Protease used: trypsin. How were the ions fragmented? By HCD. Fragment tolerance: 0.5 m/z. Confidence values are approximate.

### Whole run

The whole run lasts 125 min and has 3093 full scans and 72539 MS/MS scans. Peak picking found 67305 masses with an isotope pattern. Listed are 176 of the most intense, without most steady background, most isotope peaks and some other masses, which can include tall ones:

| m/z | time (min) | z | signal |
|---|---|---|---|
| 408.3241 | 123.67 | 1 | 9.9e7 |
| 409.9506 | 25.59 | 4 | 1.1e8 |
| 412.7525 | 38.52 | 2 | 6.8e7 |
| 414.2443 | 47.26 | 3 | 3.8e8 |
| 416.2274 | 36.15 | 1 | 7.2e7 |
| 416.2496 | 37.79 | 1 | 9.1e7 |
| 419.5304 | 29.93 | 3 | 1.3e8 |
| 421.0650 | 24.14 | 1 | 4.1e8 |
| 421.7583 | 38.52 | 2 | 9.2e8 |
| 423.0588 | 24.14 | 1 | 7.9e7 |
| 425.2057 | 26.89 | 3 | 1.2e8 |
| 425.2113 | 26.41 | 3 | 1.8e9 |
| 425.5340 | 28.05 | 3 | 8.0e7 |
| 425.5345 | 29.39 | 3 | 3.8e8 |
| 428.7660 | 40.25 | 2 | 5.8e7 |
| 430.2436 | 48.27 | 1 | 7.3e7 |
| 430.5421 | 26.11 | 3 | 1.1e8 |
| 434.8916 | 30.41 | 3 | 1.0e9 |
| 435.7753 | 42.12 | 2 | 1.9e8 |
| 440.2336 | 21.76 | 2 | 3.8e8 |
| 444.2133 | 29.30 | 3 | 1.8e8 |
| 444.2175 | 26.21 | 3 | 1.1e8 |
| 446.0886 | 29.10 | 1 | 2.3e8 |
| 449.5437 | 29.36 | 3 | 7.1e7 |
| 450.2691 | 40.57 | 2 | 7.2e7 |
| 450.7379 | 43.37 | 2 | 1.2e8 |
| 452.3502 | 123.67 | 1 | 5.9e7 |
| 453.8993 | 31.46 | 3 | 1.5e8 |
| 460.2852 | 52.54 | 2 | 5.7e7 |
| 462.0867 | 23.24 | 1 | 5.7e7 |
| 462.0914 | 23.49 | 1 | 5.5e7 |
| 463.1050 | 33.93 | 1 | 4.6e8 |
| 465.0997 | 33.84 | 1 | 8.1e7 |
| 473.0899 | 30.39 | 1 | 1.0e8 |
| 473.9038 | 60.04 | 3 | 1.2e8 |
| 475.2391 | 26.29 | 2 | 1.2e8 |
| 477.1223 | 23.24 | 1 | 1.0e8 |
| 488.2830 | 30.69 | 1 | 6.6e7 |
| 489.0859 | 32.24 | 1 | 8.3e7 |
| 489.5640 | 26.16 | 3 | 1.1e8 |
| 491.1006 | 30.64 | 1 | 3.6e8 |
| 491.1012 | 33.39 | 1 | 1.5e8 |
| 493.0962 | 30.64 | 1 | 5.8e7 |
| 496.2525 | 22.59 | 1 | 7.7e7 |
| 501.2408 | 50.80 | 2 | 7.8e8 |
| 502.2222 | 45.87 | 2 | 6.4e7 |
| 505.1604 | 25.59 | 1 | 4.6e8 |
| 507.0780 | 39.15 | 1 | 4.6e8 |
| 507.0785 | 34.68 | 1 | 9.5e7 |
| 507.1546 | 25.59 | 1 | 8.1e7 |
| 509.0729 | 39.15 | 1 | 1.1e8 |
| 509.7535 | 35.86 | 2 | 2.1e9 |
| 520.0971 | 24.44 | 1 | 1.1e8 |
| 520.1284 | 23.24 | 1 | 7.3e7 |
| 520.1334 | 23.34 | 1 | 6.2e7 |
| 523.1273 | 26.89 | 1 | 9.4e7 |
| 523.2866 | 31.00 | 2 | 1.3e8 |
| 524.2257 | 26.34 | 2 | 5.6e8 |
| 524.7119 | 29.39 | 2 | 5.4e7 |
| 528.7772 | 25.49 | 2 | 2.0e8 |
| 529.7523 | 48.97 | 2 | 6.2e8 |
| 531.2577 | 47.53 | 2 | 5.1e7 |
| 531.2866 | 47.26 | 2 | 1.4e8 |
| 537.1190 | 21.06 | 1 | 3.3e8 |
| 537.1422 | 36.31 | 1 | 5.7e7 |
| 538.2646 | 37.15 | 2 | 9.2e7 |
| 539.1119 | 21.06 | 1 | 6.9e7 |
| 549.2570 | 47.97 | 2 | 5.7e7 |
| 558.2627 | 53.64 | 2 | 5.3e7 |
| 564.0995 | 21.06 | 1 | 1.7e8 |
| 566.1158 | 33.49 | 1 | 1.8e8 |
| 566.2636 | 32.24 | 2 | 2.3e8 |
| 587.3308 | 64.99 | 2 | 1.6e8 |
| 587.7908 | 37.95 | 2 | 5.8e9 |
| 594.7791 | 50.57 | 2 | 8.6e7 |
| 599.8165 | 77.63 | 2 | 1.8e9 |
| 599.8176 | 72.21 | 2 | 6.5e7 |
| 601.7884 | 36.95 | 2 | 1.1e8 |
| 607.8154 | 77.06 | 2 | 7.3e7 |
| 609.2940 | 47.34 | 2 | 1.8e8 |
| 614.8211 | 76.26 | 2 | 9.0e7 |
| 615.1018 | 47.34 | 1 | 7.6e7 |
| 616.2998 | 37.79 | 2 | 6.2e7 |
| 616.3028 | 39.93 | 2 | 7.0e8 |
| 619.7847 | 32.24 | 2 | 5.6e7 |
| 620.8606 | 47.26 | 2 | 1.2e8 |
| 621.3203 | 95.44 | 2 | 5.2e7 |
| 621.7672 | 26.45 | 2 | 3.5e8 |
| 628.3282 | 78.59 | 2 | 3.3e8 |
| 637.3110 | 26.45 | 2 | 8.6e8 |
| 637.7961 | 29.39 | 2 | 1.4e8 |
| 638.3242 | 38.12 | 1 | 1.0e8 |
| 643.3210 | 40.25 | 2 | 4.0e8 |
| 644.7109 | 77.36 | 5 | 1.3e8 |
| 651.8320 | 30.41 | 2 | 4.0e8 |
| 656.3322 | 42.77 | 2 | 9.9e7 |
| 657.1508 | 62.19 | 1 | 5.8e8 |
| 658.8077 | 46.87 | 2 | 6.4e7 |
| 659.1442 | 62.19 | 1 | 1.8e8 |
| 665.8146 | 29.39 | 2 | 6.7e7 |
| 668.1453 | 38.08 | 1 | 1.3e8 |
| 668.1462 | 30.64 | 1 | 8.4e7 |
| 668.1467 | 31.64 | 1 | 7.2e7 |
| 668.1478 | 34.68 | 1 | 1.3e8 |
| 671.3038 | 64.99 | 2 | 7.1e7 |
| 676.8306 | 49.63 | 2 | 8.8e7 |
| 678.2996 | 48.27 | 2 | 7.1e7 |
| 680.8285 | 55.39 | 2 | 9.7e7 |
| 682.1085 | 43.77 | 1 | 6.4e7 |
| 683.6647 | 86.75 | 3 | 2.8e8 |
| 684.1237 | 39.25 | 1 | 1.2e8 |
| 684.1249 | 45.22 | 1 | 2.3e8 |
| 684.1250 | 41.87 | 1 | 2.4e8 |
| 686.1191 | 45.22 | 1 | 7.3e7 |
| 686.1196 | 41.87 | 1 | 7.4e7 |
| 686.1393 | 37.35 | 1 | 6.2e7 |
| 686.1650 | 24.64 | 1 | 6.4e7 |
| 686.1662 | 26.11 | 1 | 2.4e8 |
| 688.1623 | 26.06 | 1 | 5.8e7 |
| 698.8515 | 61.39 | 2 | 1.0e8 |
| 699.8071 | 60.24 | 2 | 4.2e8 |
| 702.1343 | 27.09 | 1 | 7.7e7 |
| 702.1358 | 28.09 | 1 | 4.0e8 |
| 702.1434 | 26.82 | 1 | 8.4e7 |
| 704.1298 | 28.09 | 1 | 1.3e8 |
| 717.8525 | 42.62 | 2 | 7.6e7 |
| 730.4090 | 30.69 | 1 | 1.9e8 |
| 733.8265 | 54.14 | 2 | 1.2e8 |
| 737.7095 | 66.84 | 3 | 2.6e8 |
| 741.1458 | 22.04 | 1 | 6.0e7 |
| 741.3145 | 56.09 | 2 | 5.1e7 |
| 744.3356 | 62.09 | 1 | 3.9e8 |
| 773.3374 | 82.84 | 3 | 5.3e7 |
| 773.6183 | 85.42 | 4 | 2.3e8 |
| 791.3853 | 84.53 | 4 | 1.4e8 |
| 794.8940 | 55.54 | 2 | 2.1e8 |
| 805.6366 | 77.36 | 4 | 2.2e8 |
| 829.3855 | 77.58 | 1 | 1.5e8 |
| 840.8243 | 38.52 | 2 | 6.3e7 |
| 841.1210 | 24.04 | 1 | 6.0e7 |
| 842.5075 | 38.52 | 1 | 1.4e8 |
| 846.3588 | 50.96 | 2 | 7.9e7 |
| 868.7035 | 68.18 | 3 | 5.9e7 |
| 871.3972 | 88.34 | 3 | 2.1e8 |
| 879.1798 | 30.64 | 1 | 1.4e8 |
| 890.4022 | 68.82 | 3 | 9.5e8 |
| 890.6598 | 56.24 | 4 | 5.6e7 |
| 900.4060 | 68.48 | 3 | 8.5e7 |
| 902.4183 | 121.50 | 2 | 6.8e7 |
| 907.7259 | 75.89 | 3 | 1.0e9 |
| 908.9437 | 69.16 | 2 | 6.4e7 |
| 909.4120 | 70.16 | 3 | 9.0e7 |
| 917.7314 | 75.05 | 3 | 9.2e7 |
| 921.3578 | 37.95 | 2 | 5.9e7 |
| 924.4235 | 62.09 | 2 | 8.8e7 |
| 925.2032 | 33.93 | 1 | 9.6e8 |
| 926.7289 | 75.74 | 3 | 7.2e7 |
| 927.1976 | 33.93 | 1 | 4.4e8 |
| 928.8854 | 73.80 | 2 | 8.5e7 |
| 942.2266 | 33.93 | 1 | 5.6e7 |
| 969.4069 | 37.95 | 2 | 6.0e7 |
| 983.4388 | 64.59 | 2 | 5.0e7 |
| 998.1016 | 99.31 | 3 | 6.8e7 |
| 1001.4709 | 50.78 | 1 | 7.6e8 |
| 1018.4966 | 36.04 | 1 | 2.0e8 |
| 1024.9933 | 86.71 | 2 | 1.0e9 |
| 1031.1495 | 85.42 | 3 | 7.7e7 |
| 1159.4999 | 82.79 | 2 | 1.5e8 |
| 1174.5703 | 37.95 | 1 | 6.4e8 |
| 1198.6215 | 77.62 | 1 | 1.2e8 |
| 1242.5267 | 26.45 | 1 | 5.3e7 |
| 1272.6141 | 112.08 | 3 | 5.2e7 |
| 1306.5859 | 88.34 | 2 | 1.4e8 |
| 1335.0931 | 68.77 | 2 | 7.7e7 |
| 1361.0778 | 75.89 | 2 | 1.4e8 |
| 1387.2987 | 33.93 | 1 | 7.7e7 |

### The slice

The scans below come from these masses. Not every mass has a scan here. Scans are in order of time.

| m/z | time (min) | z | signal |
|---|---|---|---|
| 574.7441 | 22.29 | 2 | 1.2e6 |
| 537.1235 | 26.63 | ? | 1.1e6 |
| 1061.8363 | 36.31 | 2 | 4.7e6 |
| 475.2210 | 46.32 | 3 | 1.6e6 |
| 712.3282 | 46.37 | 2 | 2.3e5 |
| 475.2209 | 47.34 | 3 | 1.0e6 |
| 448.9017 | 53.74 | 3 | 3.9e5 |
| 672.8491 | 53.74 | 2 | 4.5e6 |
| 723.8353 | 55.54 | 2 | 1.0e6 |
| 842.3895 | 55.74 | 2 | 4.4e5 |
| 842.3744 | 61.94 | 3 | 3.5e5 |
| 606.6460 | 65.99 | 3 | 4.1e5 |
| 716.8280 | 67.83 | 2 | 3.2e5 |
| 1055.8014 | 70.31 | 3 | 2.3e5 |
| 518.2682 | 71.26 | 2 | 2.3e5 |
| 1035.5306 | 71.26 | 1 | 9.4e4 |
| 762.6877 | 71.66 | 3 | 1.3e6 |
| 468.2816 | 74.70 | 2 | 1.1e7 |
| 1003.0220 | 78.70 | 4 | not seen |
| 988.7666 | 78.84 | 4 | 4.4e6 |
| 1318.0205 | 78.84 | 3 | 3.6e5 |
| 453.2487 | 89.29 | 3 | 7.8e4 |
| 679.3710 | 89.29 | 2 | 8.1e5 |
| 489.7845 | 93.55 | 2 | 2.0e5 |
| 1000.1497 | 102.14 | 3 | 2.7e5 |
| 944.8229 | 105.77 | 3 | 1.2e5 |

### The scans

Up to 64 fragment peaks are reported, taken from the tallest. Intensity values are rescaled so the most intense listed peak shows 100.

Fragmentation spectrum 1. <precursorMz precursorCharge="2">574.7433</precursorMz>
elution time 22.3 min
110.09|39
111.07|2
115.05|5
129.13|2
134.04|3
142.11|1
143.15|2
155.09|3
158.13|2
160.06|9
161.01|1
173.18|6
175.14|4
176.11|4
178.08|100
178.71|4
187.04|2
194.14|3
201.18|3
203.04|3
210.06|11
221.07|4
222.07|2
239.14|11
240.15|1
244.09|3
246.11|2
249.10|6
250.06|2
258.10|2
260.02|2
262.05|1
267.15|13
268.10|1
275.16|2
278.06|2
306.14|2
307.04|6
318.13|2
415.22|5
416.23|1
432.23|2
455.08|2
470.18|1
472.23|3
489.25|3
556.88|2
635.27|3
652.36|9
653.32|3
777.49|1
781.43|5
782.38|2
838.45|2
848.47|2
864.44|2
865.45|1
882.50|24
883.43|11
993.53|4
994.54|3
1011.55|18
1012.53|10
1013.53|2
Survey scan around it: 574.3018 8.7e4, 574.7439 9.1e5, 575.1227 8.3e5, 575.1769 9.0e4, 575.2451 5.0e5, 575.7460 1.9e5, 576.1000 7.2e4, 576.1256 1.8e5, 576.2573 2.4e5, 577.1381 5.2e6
Putative IDs: {"HETEYGPC[+57.0215]R": 0.99}
Peaks accounted for:
m/z 175.14: y1
m/z 432.23: y3
m/z 489.25: y4
m/z 652.36: y5
m/z 781.43: y6
m/z 882.50: y7
m/z 1011.55: y8
m/z 267.15: b2
m/z 415.22: y3-NH3
m/z 472.23: y4-NH3
m/z 635.27: y5-NH3
m/z 993.53: y8-H2O
m/z 239.14: a2
m/z 416.23: y3-NH3 isotope
m/z 653.32: y5 isotope
m/z 782.38: y6 isotope
m/z 883.43: y7 isotope
m/z 1012.53: y8 isotope

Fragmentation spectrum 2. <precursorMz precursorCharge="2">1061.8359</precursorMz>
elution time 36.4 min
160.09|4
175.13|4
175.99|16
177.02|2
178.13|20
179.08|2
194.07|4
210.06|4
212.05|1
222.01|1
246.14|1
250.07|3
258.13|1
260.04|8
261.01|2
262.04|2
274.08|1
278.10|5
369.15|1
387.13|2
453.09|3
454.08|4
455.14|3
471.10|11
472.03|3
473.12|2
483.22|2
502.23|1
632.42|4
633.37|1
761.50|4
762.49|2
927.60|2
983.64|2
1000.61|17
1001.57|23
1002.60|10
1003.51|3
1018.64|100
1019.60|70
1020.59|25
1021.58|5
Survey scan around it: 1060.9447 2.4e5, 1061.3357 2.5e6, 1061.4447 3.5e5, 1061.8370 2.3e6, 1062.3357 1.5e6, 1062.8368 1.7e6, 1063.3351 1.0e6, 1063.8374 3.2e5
Putative IDs: unknown

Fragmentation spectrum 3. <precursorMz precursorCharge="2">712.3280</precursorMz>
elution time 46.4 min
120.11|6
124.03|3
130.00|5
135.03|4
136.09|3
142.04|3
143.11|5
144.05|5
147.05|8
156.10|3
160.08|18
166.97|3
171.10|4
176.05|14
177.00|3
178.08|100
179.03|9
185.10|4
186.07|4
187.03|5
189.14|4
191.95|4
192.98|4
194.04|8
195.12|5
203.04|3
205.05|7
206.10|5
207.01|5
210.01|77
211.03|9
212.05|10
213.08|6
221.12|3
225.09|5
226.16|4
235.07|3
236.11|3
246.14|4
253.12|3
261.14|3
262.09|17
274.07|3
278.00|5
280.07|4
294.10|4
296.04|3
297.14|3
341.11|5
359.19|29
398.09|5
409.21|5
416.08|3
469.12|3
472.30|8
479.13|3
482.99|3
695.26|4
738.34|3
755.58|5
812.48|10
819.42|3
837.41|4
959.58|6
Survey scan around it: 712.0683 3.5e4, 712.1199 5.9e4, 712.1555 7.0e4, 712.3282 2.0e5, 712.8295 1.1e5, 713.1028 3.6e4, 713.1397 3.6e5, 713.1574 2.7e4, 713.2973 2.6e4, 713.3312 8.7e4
Putative IDs: {"DPN[+0.9840]HFGPADLPDK": 0.95}
Peaks accounted for:
m/z 147.05: y1
m/z 262.09: y2
m/z 359.19: y3
m/z 472.30: y4
m/z 812.48: y8
m/z 959.58: y9
m/z 837.41: b8
m/z 341.11: y3-H2O
m/z 819.42: b8-H2O
m/z 185.10: a2
m/z 120.11: imm(F)

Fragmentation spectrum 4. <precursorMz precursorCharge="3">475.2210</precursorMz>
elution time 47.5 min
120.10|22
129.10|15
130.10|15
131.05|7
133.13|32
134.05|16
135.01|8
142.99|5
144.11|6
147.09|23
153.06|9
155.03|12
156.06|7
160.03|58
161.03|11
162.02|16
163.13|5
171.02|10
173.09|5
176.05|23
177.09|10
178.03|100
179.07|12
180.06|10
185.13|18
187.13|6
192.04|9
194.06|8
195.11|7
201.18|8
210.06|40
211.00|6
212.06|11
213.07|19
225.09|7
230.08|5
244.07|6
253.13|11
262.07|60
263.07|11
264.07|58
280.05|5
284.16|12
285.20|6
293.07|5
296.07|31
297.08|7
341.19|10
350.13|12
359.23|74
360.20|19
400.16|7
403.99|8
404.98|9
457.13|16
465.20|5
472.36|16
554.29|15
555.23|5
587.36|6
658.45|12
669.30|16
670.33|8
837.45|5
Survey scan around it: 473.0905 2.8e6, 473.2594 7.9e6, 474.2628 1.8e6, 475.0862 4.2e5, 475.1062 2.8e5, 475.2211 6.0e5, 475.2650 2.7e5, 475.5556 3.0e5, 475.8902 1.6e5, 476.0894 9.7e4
Same neutral mass as scan 3, at another charge. Shared peaks include that scan's b8, y1, y2, y3 and y4.
Putative IDs: {"DPN[+0.9840]HFGPADLPDK": 0.95}
Peaks accounted for:
m/z 147.09: y1
m/z 262.07: y2
m/z 359.23: y3
m/z 472.36: y4
m/z 587.36: y5
m/z 658.45: y6
m/z 213.07: b2
m/z 465.20: b4
m/z 669.30: b6
m/z 837.45: b8
m/z 129.10: y1-H2O
m/z 244.07: y2-H2O
m/z 341.19: y3-H2O
m/z 185.13: a2
m/z 120.10: imm(F)
m/z 360.20: y3 isotope
m/z 670.33: b6 isotope

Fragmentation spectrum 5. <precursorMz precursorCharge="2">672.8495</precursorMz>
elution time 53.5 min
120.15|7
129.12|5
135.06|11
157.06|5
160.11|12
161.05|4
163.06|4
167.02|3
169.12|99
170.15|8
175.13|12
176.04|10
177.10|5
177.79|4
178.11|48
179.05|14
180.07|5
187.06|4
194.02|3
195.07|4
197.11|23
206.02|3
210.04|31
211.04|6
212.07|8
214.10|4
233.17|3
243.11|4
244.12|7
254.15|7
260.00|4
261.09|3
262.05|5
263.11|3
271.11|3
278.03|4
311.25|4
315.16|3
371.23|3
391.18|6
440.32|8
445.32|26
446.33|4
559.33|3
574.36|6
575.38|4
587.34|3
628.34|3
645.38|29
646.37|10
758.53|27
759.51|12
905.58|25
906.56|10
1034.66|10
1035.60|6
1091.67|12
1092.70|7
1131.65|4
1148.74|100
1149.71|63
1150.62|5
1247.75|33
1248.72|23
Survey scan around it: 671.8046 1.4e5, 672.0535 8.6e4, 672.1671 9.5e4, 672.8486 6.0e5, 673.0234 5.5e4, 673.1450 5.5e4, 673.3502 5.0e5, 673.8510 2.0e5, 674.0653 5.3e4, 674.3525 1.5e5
Putative IDs: {"PVGGEFLAEGGGVR": 0.99}
Peaks accounted for:
m/z 175.13: y1
m/z 445.32: y5
m/z 574.36: y6
m/z 645.38: y7
m/z 758.53: y8
m/z 905.58: y9
m/z 1034.66: y10
m/z 1091.67: y11
m/z 1148.74: y12
m/z 1247.75: y13
m/z 197.11: b2
m/z 254.15: b3
m/z 311.25: b4
m/z 440.32: b5
m/z 587.34: b6
m/z 628.34: y7-NH3
m/z 1131.65: y12-NH3
m/z 169.12: a2
m/z 559.33: a6
m/z 120.15: imm(F)
m/z 446.33: y5 isotope
m/z 646.37: y7 isotope
m/z 759.51: y8 isotope
m/z 906.56: y9 isotope
m/z 1035.60: y10 isotope
m/z 1092.70: y11 isotope
m/z 1149.71: y12 isotope
m/z 1248.72: y13 isotope

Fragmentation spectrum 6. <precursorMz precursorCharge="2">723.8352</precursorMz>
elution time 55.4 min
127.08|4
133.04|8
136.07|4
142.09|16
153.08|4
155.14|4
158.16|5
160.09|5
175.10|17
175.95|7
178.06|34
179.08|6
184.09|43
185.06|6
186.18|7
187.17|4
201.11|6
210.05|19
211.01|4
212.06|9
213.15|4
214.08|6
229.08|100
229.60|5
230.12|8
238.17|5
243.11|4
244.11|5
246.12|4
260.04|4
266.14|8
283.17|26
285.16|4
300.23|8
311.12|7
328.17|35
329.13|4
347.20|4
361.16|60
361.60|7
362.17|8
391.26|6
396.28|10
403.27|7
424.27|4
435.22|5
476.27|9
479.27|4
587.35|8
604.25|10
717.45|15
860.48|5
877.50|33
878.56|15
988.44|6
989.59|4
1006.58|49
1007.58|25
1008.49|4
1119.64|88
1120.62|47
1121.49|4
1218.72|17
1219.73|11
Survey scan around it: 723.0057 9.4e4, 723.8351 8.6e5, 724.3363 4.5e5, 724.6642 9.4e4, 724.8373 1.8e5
Putative IDs: {"[+57.0215]-GNVLEC[+57.0215]LQDGER": 0.50}
Peaks accounted for:
m/z 175.10: y1
m/z 361.16: y3
m/z 476.27: y4
m/z 604.25: y5
m/z 717.45: y6
m/z 877.50: y7
m/z 1006.58: y8
m/z 1119.64: y9
m/z 1218.72: y10
m/z 229.08: b2
m/z 328.17: b3
m/z 158.16: y1-NH3
m/z 587.35: y5-NH3
m/z 860.48: y7-NH3
m/z 988.44: y8-H2O
m/z 212.06: b2-NH3
m/z 311.12: b3-NH3
m/z 424.27: b4-NH3
m/z 201.11: a2
m/z 300.23: a3
m/z 878.56: y7 isotope
m/z 1007.58: y8 isotope
m/z 1120.62: y9 isotope
m/z 1219.73: y10 isotope

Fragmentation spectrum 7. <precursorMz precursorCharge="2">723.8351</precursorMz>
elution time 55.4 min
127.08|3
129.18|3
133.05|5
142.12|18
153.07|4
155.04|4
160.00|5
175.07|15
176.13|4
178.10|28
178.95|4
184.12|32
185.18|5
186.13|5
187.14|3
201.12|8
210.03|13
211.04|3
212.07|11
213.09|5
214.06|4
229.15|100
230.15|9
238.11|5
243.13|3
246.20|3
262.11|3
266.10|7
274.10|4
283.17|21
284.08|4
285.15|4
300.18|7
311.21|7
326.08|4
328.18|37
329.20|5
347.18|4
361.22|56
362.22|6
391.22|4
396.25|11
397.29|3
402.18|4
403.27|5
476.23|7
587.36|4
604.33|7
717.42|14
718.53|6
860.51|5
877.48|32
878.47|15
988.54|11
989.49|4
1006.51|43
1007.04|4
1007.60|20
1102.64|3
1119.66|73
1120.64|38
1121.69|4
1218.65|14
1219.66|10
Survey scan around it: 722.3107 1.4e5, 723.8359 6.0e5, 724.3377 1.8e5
Putative IDs: {"[+57.0215]-GNVLEC[+57.0215]LQDGER": 0.70}
Peaks accounted for:
m/z 175.07: y1
m/z 361.22: y3
m/z 476.23: y4
m/z 604.33: y5
m/z 717.42: y6
m/z 877.48: y7
m/z 1006.51: y8
m/z 1119.66: y9
m/z 1218.65: y10
m/z 229.15: b2
m/z 328.18: b3
m/z 587.36: y5-NH3
m/z 860.51: y7-NH3
m/z 988.54: y8-H2O
m/z 1102.64: y9-NH3
m/z 212.07: b2-NH3
m/z 311.21: b3-NH3
m/z 201.12: a2
m/z 300.18: a3
m/z 362.22: y3 isotope
m/z 718.53: y6 isotope
m/z 878.47: y7 isotope
m/z 1120.64: y9 isotope
m/z 1219.66: y10 isotope

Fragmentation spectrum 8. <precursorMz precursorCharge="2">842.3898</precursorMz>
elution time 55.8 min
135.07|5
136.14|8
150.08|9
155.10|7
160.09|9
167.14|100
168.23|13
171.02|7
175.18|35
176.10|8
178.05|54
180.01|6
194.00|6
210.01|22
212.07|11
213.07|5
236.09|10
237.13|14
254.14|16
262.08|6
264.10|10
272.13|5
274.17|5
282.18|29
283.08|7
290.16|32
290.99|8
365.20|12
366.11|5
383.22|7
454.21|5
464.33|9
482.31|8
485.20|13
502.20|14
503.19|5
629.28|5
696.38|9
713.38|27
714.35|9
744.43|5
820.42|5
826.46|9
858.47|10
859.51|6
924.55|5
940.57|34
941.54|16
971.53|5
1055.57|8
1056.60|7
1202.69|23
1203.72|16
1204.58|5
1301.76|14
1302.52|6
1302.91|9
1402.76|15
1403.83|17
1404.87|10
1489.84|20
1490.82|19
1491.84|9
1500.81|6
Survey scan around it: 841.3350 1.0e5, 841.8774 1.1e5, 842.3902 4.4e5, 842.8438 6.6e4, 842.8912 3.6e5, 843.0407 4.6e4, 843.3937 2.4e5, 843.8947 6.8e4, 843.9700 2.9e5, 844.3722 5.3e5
Putative IDs: {"[+57.0215]-HSTVFDNLPNPDDR": 0.55, "H[+57.0215]STVFDNLPNPDDR": 0.35}
Positional isomers that this scan does not fully resolve.
Peaks accounted for, taking the likeliest candidate:
m/z 175.18: y1
m/z 290.16: y2
m/z 502.20: y4
m/z 713.38: y6
m/z 826.46: y7
m/z 940.57: y8
m/z 1055.57: y9
m/z 1202.69: y10
m/z 1301.76: y11
m/z 1402.76: y12
m/z 1489.84: y13
m/z 282.18: b2
m/z 383.22: b3
m/z 482.31: b4
m/z 629.28: b5
m/z 744.43: b6
m/z 858.47: b7
m/z 971.53: b8
m/z 272.13: y2-H2O
m/z 485.20: y4-NH3
m/z 696.38: y6-NH3
m/z 264.10: b2-H2O
m/z 365.20: b3-H2O
m/z 464.33: b4-H2O
m/z 167.14: a1
m/z 254.14: a2
m/z 454.21: a4
m/z 503.19: y4 isotope
m/z 714.35: y6 isotope
m/z 859.51: b7 isotope
m/z 941.54: y8 isotope
m/z 1056.60: y9 isotope
m/z 1203.72: y10 isotope
m/z 1490.82: y13 isotope

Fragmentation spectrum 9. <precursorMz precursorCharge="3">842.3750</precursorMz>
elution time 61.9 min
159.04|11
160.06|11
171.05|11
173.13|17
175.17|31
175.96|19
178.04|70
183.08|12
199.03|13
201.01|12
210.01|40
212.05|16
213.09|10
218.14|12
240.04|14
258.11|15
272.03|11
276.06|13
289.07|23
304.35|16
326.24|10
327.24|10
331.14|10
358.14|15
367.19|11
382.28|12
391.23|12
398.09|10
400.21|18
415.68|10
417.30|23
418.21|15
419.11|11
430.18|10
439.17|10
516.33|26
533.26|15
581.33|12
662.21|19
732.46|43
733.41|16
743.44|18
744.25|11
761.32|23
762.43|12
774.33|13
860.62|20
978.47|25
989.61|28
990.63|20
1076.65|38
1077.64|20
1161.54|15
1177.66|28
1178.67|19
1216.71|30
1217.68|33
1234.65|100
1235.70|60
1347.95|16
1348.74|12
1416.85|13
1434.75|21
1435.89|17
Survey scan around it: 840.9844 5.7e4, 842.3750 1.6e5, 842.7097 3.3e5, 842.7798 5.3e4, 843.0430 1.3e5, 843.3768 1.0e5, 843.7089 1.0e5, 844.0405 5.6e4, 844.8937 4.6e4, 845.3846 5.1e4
Putative IDs: {"C[+57.0215]QEDEVC[+57.0215]GISIGTSEQSEVIER": 0.99}
Peaks accounted for:
m/z 175.17: y1
m/z 304.35: y2
m/z 417.30: y3
m/z 516.33: y4
m/z 732.46: y6
m/z 860.62: y7
m/z 989.61: y8
m/z 1076.65: y9
m/z 1177.66: y10
m/z 1234.65: y11
m/z 1434.75: y13
m/z 774.33: y14 2+
m/z 289.07: b2
m/z 533.26: b4
m/z 662.21: b5
m/z 761.32: b6
m/z 978.47: b8
m/z 1161.54: b10-NH3
m/z 400.21: b3-H2O or y3-NH3
m/z 733.41: y6 isotope
m/z 762.43: b6 isotope
m/z 990.63: y8 isotope
m/z 1077.64: y9 isotope
m/z 1178.67: y10 isotope
m/z 1235.70: y11 isotope
m/z 1435.89: y13 isotope

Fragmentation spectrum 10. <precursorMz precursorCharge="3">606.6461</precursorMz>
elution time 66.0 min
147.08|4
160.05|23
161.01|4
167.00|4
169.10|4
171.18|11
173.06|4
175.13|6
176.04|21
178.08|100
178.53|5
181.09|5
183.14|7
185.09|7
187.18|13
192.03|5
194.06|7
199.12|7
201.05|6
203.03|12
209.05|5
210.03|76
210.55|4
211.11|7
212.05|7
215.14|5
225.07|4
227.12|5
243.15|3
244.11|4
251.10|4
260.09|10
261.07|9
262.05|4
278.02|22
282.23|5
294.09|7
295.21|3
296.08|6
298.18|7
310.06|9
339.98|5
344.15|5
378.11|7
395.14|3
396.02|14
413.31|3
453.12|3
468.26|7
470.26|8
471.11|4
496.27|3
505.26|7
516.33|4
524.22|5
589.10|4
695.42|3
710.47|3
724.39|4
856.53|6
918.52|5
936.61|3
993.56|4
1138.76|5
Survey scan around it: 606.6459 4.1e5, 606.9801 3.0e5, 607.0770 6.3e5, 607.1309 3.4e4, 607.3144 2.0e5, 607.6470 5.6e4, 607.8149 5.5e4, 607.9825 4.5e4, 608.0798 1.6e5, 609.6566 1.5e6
Putative IDs: {"LPTTLELGHC[+57.0215]IIHAEN": 0.90}
Peaks accounted for:
m/z 470.26: y4
m/z 856.53: y7
m/z 993.56: y8
m/z 244.11: y2-H2O
m/z 183.14: a2

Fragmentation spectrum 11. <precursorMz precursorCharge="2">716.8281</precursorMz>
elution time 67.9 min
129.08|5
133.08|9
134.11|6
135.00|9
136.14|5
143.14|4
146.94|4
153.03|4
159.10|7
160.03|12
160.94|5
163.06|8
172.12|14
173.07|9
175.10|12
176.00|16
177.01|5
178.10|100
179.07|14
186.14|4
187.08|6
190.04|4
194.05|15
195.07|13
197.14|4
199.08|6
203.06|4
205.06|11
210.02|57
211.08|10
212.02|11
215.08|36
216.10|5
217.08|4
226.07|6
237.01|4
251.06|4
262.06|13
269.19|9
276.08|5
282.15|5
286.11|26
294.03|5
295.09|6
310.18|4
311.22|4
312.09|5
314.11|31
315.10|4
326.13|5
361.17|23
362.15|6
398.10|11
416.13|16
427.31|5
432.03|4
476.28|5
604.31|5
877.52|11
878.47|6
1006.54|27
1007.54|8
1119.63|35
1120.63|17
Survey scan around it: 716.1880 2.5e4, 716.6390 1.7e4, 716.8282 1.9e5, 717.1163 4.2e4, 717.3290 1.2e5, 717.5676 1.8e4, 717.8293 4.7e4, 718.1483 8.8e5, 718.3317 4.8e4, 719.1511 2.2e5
Putative IDs: {"[+43.0058]-GNVLEC[+57.0215]LQDGER": 0.85}
Peaks accounted for:
m/z 175.10: y1
m/z 361.17: y3
m/z 476.28: y4
m/z 604.31: y5
m/z 877.52: y7
m/z 1006.54: y8
m/z 1119.63: y9
m/z 215.08: b2
m/z 314.11: b3
m/z 427.31: b4
m/z 197.14: b2-H2O
m/z 187.08: a2
m/z 286.11: a3 or y2-H2O
m/z 362.15: y3 isotope
m/z 878.47: y7 isotope
m/z 1007.54: y8 isotope
m/z 1120.63: y9 isotope

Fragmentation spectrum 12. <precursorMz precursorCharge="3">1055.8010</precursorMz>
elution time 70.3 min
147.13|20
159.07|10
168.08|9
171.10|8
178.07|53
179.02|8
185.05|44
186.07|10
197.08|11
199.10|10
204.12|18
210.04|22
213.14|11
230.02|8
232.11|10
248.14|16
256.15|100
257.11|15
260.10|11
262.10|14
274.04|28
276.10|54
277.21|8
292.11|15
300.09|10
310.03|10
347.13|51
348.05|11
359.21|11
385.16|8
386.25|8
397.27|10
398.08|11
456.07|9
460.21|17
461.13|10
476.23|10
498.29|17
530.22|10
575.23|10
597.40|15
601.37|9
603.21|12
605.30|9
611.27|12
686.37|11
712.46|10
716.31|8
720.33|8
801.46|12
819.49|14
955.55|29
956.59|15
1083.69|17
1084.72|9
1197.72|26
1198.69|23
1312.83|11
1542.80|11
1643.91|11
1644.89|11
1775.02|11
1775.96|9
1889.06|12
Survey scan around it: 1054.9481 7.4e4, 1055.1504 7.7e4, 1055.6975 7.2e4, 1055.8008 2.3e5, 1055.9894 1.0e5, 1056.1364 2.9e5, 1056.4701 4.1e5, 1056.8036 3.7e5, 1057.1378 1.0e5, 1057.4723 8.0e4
Putative IDs: {"DC[+57.0215]ALDEDTC[+57.0215]VVIMTETNN[+0.9840]KGSVDVTSYK": 0.50, "DC[+57.0215]ALDEDTC[+57.0215]VVIMTETN[+0.9840]NKGSVDVTSYK": 0.45}
Positional isomers that this scan does not fully resolve.
Peaks accounted for, taking the likeliest candidate:
m/z 147.13: y1
m/z 397.27: y3
m/z 199.10: y3 2+
m/z 498.29: y4
m/z 597.40: y5
m/z 712.46: y6
m/z 955.55: y9
m/z 1083.69: y10
m/z 1198.69: y11
m/z 1312.83: y12
m/z 1542.80: y14
m/z 1643.91: y15
m/z 276.10: b2
m/z 347.13: b3
m/z 460.21: b4
m/z 575.23: b5
m/z 686.37: b6-H2O
m/z 248.14: a2
m/z 956.59: y9 isotope
m/z 1084.72: y10 isotope
m/z 1644.89: y15 isotope

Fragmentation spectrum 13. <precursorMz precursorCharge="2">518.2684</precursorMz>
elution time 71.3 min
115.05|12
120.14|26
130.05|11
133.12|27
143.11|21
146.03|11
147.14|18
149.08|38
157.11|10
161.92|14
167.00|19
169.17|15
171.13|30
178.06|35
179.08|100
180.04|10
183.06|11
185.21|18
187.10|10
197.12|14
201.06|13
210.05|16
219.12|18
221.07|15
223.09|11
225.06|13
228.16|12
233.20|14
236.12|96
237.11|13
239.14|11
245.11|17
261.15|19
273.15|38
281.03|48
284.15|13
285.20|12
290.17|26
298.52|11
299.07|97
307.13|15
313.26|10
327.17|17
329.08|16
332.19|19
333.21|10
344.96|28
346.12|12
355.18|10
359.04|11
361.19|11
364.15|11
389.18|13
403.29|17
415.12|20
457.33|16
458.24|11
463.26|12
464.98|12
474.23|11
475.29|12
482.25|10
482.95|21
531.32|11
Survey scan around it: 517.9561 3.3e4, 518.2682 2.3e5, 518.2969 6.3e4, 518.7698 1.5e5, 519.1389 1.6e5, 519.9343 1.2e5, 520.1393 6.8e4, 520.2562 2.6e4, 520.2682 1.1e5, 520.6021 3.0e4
Putative IDs: {"VALFAAVGAGC[+57.0215]": 0.99}
Peaks accounted for:
m/z 179.08: y1
m/z 236.12: y2
m/z 307.13: y3
m/z 364.15: y4
m/z 463.26: y5
m/z 171.13: b2
m/z 284.15: b3
m/z 143.11: a2
m/z 403.29: a4
m/z 120.14: imm(F)

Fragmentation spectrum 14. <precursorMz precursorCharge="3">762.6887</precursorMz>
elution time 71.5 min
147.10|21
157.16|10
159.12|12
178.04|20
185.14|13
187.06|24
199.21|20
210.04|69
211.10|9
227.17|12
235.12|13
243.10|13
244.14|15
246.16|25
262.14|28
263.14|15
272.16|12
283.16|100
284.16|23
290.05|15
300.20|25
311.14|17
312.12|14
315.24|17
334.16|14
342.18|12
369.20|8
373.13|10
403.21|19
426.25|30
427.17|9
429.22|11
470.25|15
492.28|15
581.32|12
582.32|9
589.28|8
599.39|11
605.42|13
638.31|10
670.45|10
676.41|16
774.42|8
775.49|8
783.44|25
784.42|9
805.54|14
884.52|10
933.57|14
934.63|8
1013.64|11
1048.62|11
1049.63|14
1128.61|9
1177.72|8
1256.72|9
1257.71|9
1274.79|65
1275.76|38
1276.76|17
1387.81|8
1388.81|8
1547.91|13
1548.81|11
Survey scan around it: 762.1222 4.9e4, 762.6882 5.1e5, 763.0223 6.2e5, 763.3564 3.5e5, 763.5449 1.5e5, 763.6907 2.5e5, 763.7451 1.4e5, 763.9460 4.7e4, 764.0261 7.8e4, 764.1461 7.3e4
Putative IDs: {"YFDALEC[+57.0215]LPEDKEALTEDK": 0.99}
Peaks accounted for:
m/z 147.10: y1
m/z 262.14: y2
m/z 492.28: y4
m/z 605.42: y5
m/z 676.41: y6
m/z 805.54: y7
m/z 403.21: y7 2+
m/z 933.57: y8
m/z 1048.62: y9
m/z 1177.72: y10
m/z 589.28: y10 2+
m/z 1274.79: y11
m/z 1387.81: y12
m/z 1547.91: y13
m/z 774.42: y13 2+
m/z 311.14: b2
m/z 426.25: b3
m/z 244.14: y2-H2O
m/z 373.13: y3-H2O
m/z 283.16: a2
m/z 427.17: b3 isotope
m/z 934.63: y8 isotope
m/z 1275.76: y11 isotope
m/z 1388.81: y12 isotope
m/z 1548.81: y13 isotope

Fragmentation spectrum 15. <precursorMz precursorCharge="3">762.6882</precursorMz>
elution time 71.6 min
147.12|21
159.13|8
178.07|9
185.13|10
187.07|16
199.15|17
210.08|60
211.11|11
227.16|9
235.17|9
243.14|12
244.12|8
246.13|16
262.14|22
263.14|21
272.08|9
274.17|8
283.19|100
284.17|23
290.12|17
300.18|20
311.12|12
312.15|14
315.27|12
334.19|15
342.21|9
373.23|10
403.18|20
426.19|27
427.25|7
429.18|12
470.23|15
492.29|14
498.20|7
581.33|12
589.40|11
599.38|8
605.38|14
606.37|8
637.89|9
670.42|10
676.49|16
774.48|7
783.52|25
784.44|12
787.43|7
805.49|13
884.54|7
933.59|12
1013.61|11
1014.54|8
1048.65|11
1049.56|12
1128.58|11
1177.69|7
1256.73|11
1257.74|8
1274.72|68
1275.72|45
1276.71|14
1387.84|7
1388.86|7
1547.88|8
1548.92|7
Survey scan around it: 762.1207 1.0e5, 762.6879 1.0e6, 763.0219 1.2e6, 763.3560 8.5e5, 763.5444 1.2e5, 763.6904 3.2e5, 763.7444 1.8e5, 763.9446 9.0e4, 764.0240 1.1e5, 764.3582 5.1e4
The same precursor as scan 14 and at about the same time. The peaks in common include that scan's y8, y9, y10, y10 2+, y11, y12, y13 and y13 2+.
Putative IDs: {"YFDALEC[+57.0215]LPEDKEALTEDK": 0.99}
Peaks accounted for:
m/z 147.12: y1
m/z 262.14: y2
m/z 492.29: y4
m/z 605.38: y5
m/z 676.49: y6
m/z 805.49: y7
m/z 403.18: y7 2+
m/z 933.59: y8
m/z 1048.65: y9
m/z 1177.69: y10
m/z 589.40: y10 2+
m/z 1274.72: y11
m/z 637.89: y11 2+
m/z 1387.84: y12
m/z 1547.88: y13
m/z 774.48: y13 2+
m/z 311.12: b2
m/z 426.19: b3
m/z 373.23: y3-H2O
m/z 787.43: y7-H2O
m/z 283.19: a2
m/z 427.25: b3 isotope
m/z 1275.72: y11 isotope
m/z 1388.86: y12 isotope
m/z 1548.92: y13 isotope

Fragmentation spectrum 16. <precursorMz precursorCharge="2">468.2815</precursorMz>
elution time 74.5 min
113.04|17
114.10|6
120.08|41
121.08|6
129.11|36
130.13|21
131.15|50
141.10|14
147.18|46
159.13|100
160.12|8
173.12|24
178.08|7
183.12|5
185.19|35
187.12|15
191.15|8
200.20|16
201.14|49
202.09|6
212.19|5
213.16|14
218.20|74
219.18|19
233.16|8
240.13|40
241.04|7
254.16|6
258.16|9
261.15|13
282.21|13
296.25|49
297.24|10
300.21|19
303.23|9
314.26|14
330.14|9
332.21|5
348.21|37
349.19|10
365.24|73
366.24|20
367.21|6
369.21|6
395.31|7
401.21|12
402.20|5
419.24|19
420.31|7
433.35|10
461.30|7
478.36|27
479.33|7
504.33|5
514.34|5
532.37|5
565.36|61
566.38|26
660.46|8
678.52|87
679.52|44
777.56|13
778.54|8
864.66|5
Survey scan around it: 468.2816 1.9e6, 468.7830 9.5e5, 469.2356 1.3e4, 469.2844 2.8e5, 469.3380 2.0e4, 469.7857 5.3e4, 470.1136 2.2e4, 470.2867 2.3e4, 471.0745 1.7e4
Putative IDs: {"ASVISLFAK": 0.50, "ASVLSLFAK": 0.50}
I/L variants: identical fragment masses.
Peaks accounted for, taking the likeliest candidate:
m/z 147.18: y1
m/z 218.20: y2
m/z 365.24: y3
m/z 478.36: y4
m/z 565.36: y5
m/z 678.52: y6
m/z 777.56: y7
m/z 864.66: y8
m/z 159.13: b2
m/z 258.16: b3
m/z 129.11: y1-H2O
m/z 200.20: y2-H2O
m/z 201.14: y2-NH3
m/z 348.21: y3-NH3
m/z 461.30: y4-NH3
m/z 660.46: y6-H2O
m/z 141.10: b2-H2O
m/z 240.13: b3-H2O
m/z 131.15: a2
m/z 120.08: imm(F)
m/z 366.24: y3 isotope
m/z 479.33: y4 isotope
m/z 566.38: y5 isotope
m/z 679.52: y6 isotope
m/z 778.54: y7 isotope

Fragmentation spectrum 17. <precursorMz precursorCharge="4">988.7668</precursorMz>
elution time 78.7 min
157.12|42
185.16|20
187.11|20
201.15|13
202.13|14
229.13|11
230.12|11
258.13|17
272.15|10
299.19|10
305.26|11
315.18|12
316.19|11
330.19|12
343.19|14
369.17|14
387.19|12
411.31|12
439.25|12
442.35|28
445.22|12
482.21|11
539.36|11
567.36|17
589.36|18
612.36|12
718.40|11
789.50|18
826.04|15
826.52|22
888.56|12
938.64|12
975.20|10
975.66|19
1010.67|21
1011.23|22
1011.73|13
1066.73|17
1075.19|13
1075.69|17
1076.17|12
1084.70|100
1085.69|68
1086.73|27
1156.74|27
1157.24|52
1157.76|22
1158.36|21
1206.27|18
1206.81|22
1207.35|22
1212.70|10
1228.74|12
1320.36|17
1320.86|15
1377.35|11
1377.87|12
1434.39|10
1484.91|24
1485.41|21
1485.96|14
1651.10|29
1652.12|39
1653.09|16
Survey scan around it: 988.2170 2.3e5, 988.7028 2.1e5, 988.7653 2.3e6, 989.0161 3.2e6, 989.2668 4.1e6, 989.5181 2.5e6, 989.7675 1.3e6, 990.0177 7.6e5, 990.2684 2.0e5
Putative IDs: {"AISNNEADAVTLDGGLVYEAGLKPNNLKPVVAEFHGTK": 0.99}
Peaks accounted for:
m/z 305.26: y3
m/z 442.35: y4
m/z 589.36: y5
m/z 718.40: y6
m/z 789.50: y7
m/z 888.56: y8
m/z 1084.70: y10
m/z 1212.70: y11
m/z 1651.10: y15
m/z 826.04: y15 2+
m/z 975.20: y18 2+
m/z 1010.67: y19 2+
m/z 1075.19: y20 2+
m/z 1156.74: y21 2+
m/z 1206.27: y22 2+
m/z 1377.35: y26 2+
m/z 185.16: b2
m/z 272.15: b3
m/z 612.36: b6-NH3
m/z 157.12: a2
m/z 1085.69: y10 isotope

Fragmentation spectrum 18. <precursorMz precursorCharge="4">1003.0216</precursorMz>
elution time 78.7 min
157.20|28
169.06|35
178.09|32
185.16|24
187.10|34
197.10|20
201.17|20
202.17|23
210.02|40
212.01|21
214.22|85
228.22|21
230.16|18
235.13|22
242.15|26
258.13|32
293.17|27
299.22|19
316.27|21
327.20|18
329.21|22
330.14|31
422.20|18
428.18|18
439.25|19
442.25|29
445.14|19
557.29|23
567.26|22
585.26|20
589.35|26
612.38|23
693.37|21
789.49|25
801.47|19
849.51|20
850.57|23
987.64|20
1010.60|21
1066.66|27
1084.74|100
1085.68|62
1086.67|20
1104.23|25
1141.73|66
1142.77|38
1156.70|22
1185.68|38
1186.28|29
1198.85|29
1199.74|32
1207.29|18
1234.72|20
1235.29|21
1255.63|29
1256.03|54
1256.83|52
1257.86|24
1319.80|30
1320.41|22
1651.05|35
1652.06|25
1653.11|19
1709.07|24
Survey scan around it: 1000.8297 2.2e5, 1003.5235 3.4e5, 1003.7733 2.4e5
Putative IDs: {"[+57.0215]-AISNNEADAVTLDGGLVYEAGLKPNNLKPVVAEFHGTK": 0.40}
Peaks accounted for:
m/z 442.25: y4
m/z 589.35: y5
m/z 789.49: y7
m/z 445.14: y8 2+
m/z 987.64: y9
m/z 1084.74: y10
m/z 1651.05: y15
m/z 1010.60: y19 2+
m/z 1156.70: y21 2+
m/z 1319.80: y25 2+
m/z 242.15: b2
m/z 329.21: b3
m/z 557.29: b5
m/z 214.22: a2
m/z 1085.68: y10 isotope
m/z 1652.06: y15 isotope

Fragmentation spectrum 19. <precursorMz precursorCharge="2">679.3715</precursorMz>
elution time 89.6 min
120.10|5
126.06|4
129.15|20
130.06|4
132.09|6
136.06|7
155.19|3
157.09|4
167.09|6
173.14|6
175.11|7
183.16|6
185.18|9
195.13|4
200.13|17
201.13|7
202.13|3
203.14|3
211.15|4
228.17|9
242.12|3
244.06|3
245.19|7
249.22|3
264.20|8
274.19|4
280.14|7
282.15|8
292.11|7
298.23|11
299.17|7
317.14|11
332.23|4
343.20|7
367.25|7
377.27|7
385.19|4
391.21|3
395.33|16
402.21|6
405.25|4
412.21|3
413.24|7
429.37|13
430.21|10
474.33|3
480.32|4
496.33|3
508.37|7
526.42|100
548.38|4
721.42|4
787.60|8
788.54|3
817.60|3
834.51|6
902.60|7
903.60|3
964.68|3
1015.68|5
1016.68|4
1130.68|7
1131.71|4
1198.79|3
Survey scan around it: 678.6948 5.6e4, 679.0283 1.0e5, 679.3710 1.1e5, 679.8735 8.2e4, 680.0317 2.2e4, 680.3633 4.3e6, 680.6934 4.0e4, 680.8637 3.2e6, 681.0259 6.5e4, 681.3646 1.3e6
Putative IDs: {"NLDLDSIIAEVR": 0.85}
Peaks accounted for:
m/z 175.11: y1
m/z 274.19: y2
m/z 474.33: y4
m/z 787.60: y7
m/z 902.60: y8
m/z 1015.68: y9
m/z 508.37: y9 2+
m/z 1130.68: y10
m/z 228.17: b2
m/z 343.20: b3
m/z 157.09: y1-H2O
m/z 211.15: b2-NH3
m/z 200.13: a2
m/z 788.54: y7 isotope
m/z 903.60: y8 isotope
m/z 1016.68: y9 isotope
m/z 1131.71: y10 isotope

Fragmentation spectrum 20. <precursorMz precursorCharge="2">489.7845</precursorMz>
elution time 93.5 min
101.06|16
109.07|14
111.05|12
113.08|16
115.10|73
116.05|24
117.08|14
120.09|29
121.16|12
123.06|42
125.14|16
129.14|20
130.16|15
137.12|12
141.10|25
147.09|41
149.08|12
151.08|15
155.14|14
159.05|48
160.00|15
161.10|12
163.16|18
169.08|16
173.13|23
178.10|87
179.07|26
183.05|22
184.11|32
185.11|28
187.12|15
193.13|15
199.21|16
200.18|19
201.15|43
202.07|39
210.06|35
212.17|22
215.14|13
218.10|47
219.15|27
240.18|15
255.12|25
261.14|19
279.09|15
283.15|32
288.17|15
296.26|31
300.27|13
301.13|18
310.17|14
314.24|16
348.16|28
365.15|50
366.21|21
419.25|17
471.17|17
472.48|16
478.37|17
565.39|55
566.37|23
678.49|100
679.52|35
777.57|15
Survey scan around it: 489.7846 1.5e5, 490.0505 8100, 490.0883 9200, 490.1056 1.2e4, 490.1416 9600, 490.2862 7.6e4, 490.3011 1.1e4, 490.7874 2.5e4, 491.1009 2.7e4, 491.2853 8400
Putative IDs: {"[+43.0058]-ASVISLFAK": 0.45, "[+43.0058]-ASVLSLFAK": 0.45}
I/L variants: identical fragment masses.
Peaks accounted for, taking the likeliest candidate:
m/z 147.09: y1
m/z 218.10: y2
m/z 365.15: y3
m/z 478.37: y4
m/z 565.39: y5
m/z 678.49: y6
m/z 777.57: y7
m/z 115.10: b1
m/z 301.13: b3
m/z 129.14: y1-H2O
m/z 200.18: y2-H2O
m/z 348.16: y3-NH3
m/z 184.11: b2-H2O
m/z 283.15: b3-H2O or y5 2+
m/z 120.09: imm(F)
m/z 566.37: y5 isotope
m/z 679.52: y6 isotope

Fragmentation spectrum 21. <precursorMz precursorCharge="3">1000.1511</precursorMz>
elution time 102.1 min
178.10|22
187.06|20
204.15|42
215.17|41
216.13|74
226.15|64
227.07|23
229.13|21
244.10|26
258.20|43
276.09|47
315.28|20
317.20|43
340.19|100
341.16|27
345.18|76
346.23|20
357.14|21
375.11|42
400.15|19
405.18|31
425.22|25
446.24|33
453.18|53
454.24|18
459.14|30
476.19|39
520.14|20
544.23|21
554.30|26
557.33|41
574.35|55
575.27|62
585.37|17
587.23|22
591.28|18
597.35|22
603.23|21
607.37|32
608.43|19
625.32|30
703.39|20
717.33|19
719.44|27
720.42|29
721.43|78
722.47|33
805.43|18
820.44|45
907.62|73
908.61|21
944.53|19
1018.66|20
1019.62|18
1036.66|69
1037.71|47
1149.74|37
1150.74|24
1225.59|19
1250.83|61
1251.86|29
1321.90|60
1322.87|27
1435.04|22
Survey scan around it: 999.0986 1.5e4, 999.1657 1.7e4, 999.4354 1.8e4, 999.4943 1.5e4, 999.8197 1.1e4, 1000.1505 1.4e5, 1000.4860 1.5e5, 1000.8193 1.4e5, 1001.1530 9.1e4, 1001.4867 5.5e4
Putative IDs: {"TNEMVEEQYTPQNLATLESVFQELGK": 0.99}
Peaks accounted for:
m/z 204.15: y2
m/z 317.20: y3
m/z 446.24: y4
m/z 574.35: y5
m/z 721.43: y6
m/z 820.44: y7
m/z 907.62: y8
m/z 1036.66: y9
m/z 1149.74: y10
m/z 1250.83: y11
m/z 1321.90: y12
m/z 216.13: b2
m/z 345.18: b3
m/z 476.19: b4
m/z 575.27: b5
m/z 1225.59: b10
m/z 187.06: y2-NH3
m/z 703.39: y6-H2O
m/z 459.14: b4-NH3
m/z 557.33: y5-NH3 or b5-H2O
m/z 722.47: y6 isotope
m/z 908.61: y8 isotope
m/z 1037.71: y9 isotope
m/z 1150.74: y10 isotope
m/z 1251.86: y11 isotope
m/z 1322.87: y12 isotope

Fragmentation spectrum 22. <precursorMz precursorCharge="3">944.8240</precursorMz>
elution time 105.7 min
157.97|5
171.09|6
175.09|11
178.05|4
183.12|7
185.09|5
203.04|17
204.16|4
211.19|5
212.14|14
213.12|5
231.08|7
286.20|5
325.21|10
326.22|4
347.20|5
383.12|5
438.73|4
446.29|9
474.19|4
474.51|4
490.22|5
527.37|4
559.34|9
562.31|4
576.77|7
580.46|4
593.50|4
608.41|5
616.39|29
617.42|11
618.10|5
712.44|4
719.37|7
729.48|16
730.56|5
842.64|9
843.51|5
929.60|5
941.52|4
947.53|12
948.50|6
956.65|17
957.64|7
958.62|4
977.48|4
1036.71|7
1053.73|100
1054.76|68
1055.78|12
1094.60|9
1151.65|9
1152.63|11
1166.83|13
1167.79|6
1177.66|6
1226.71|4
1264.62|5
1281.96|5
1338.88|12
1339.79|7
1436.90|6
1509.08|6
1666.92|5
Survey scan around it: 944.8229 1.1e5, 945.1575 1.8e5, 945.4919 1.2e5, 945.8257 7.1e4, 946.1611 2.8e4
Putative IDs: {"TEPLGDLHNEAFGLGDLPNLLGLVGDR": 0.99}
Peaks accounted for:
m/z 175.09: y1
m/z 347.20: y3
m/z 446.29: y4
m/z 559.34: y5
m/z 616.39: y6
m/z 729.48: y7
m/z 842.64: y8
m/z 956.65: y9
m/z 1053.73: y10
m/z 527.37: y10 2+
m/z 1166.83: y11
m/z 1338.88: y13
m/z 231.08: b2
m/z 977.48: b9
m/z 1177.66: b11
m/z 1666.92: b16
m/z 712.44: y7-NH3
m/z 1036.71: y10-NH3
m/z 203.04: a2
m/z 617.42: y6 isotope
m/z 730.56: y7 isotope
m/z 843.51: y8 isotope
m/z 957.64: y9 isotope
m/z 1054.76: y10 isotope
m/z 1167.79: y11 isotope
m/z 1339.79: y13 isotope

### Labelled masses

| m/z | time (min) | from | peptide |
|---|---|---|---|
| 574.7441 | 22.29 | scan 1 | HETEYGPC[+57.0215]R |
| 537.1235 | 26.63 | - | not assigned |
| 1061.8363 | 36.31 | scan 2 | not assigned |
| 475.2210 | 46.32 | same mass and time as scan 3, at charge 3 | DPN[+0.9840]HFGPADLPDK |
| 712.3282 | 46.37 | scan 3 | DPN[+0.9840]HFGPADLPDK |
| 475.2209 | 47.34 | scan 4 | DPN[+0.9840]HFGPADLPDK |
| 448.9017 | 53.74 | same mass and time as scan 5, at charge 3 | PVGGEFLAEGGGVR |
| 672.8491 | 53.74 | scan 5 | PVGGEFLAEGGGVR |
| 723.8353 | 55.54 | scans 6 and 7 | [+57.0215]-GNVLEC[+57.0215]LQDGER (uncertain) |
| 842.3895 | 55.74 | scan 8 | [+57.0215]-HSTVFDNLPNPDDR (site uncertain) |
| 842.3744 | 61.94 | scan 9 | C[+57.0215]QEDEVC[+57.0215]GISIGTSEQSEVIER |
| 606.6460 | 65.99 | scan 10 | LPTTLELGHC[+57.0215]IIHAEN |
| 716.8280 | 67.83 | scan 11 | [+43.0058]-GNVLEC[+57.0215]LQDGER |
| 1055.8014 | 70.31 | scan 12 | DC[+57.0215]ALDEDTC[+57.0215]VVIMTETNN[+0.9840]KGSVDVTSYK (site uncertain) |
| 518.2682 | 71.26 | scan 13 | VALFAAVGAGC[+57.0215] |
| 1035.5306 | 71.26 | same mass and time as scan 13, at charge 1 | VALFAAVGAGC[+57.0215] |
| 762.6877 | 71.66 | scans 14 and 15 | YFDALEC[+57.0215]LPEDKEALTEDK |
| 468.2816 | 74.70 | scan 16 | ASVISLFAK (I or L uncertain) |
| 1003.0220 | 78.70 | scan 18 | [+57.0215]-AISNNEADAVTLDGGLVYEAGLKPNNLKPVVAEFHGTK (only a guess) |
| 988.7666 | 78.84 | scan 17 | AISNNEADAVTLDGGLVYEAGLKPNNLKPVVAEFHGTK |
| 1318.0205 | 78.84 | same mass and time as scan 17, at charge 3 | AISNNEADAVTLDGGLVYEAGLKPNNLKPVVAEFHGTK |
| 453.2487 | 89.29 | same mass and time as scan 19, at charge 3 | NLDLDSIIAEVR |
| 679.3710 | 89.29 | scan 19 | NLDLDSIIAEVR |
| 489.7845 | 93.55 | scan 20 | [+43.0058]-ASVISLFAK (I or L uncertain) |
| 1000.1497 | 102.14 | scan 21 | TNEMVEEQYTPQNLATLESVFQELGK |
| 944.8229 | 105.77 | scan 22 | TEPLGDLHNEAFGLGDLPNLLGLVGDR |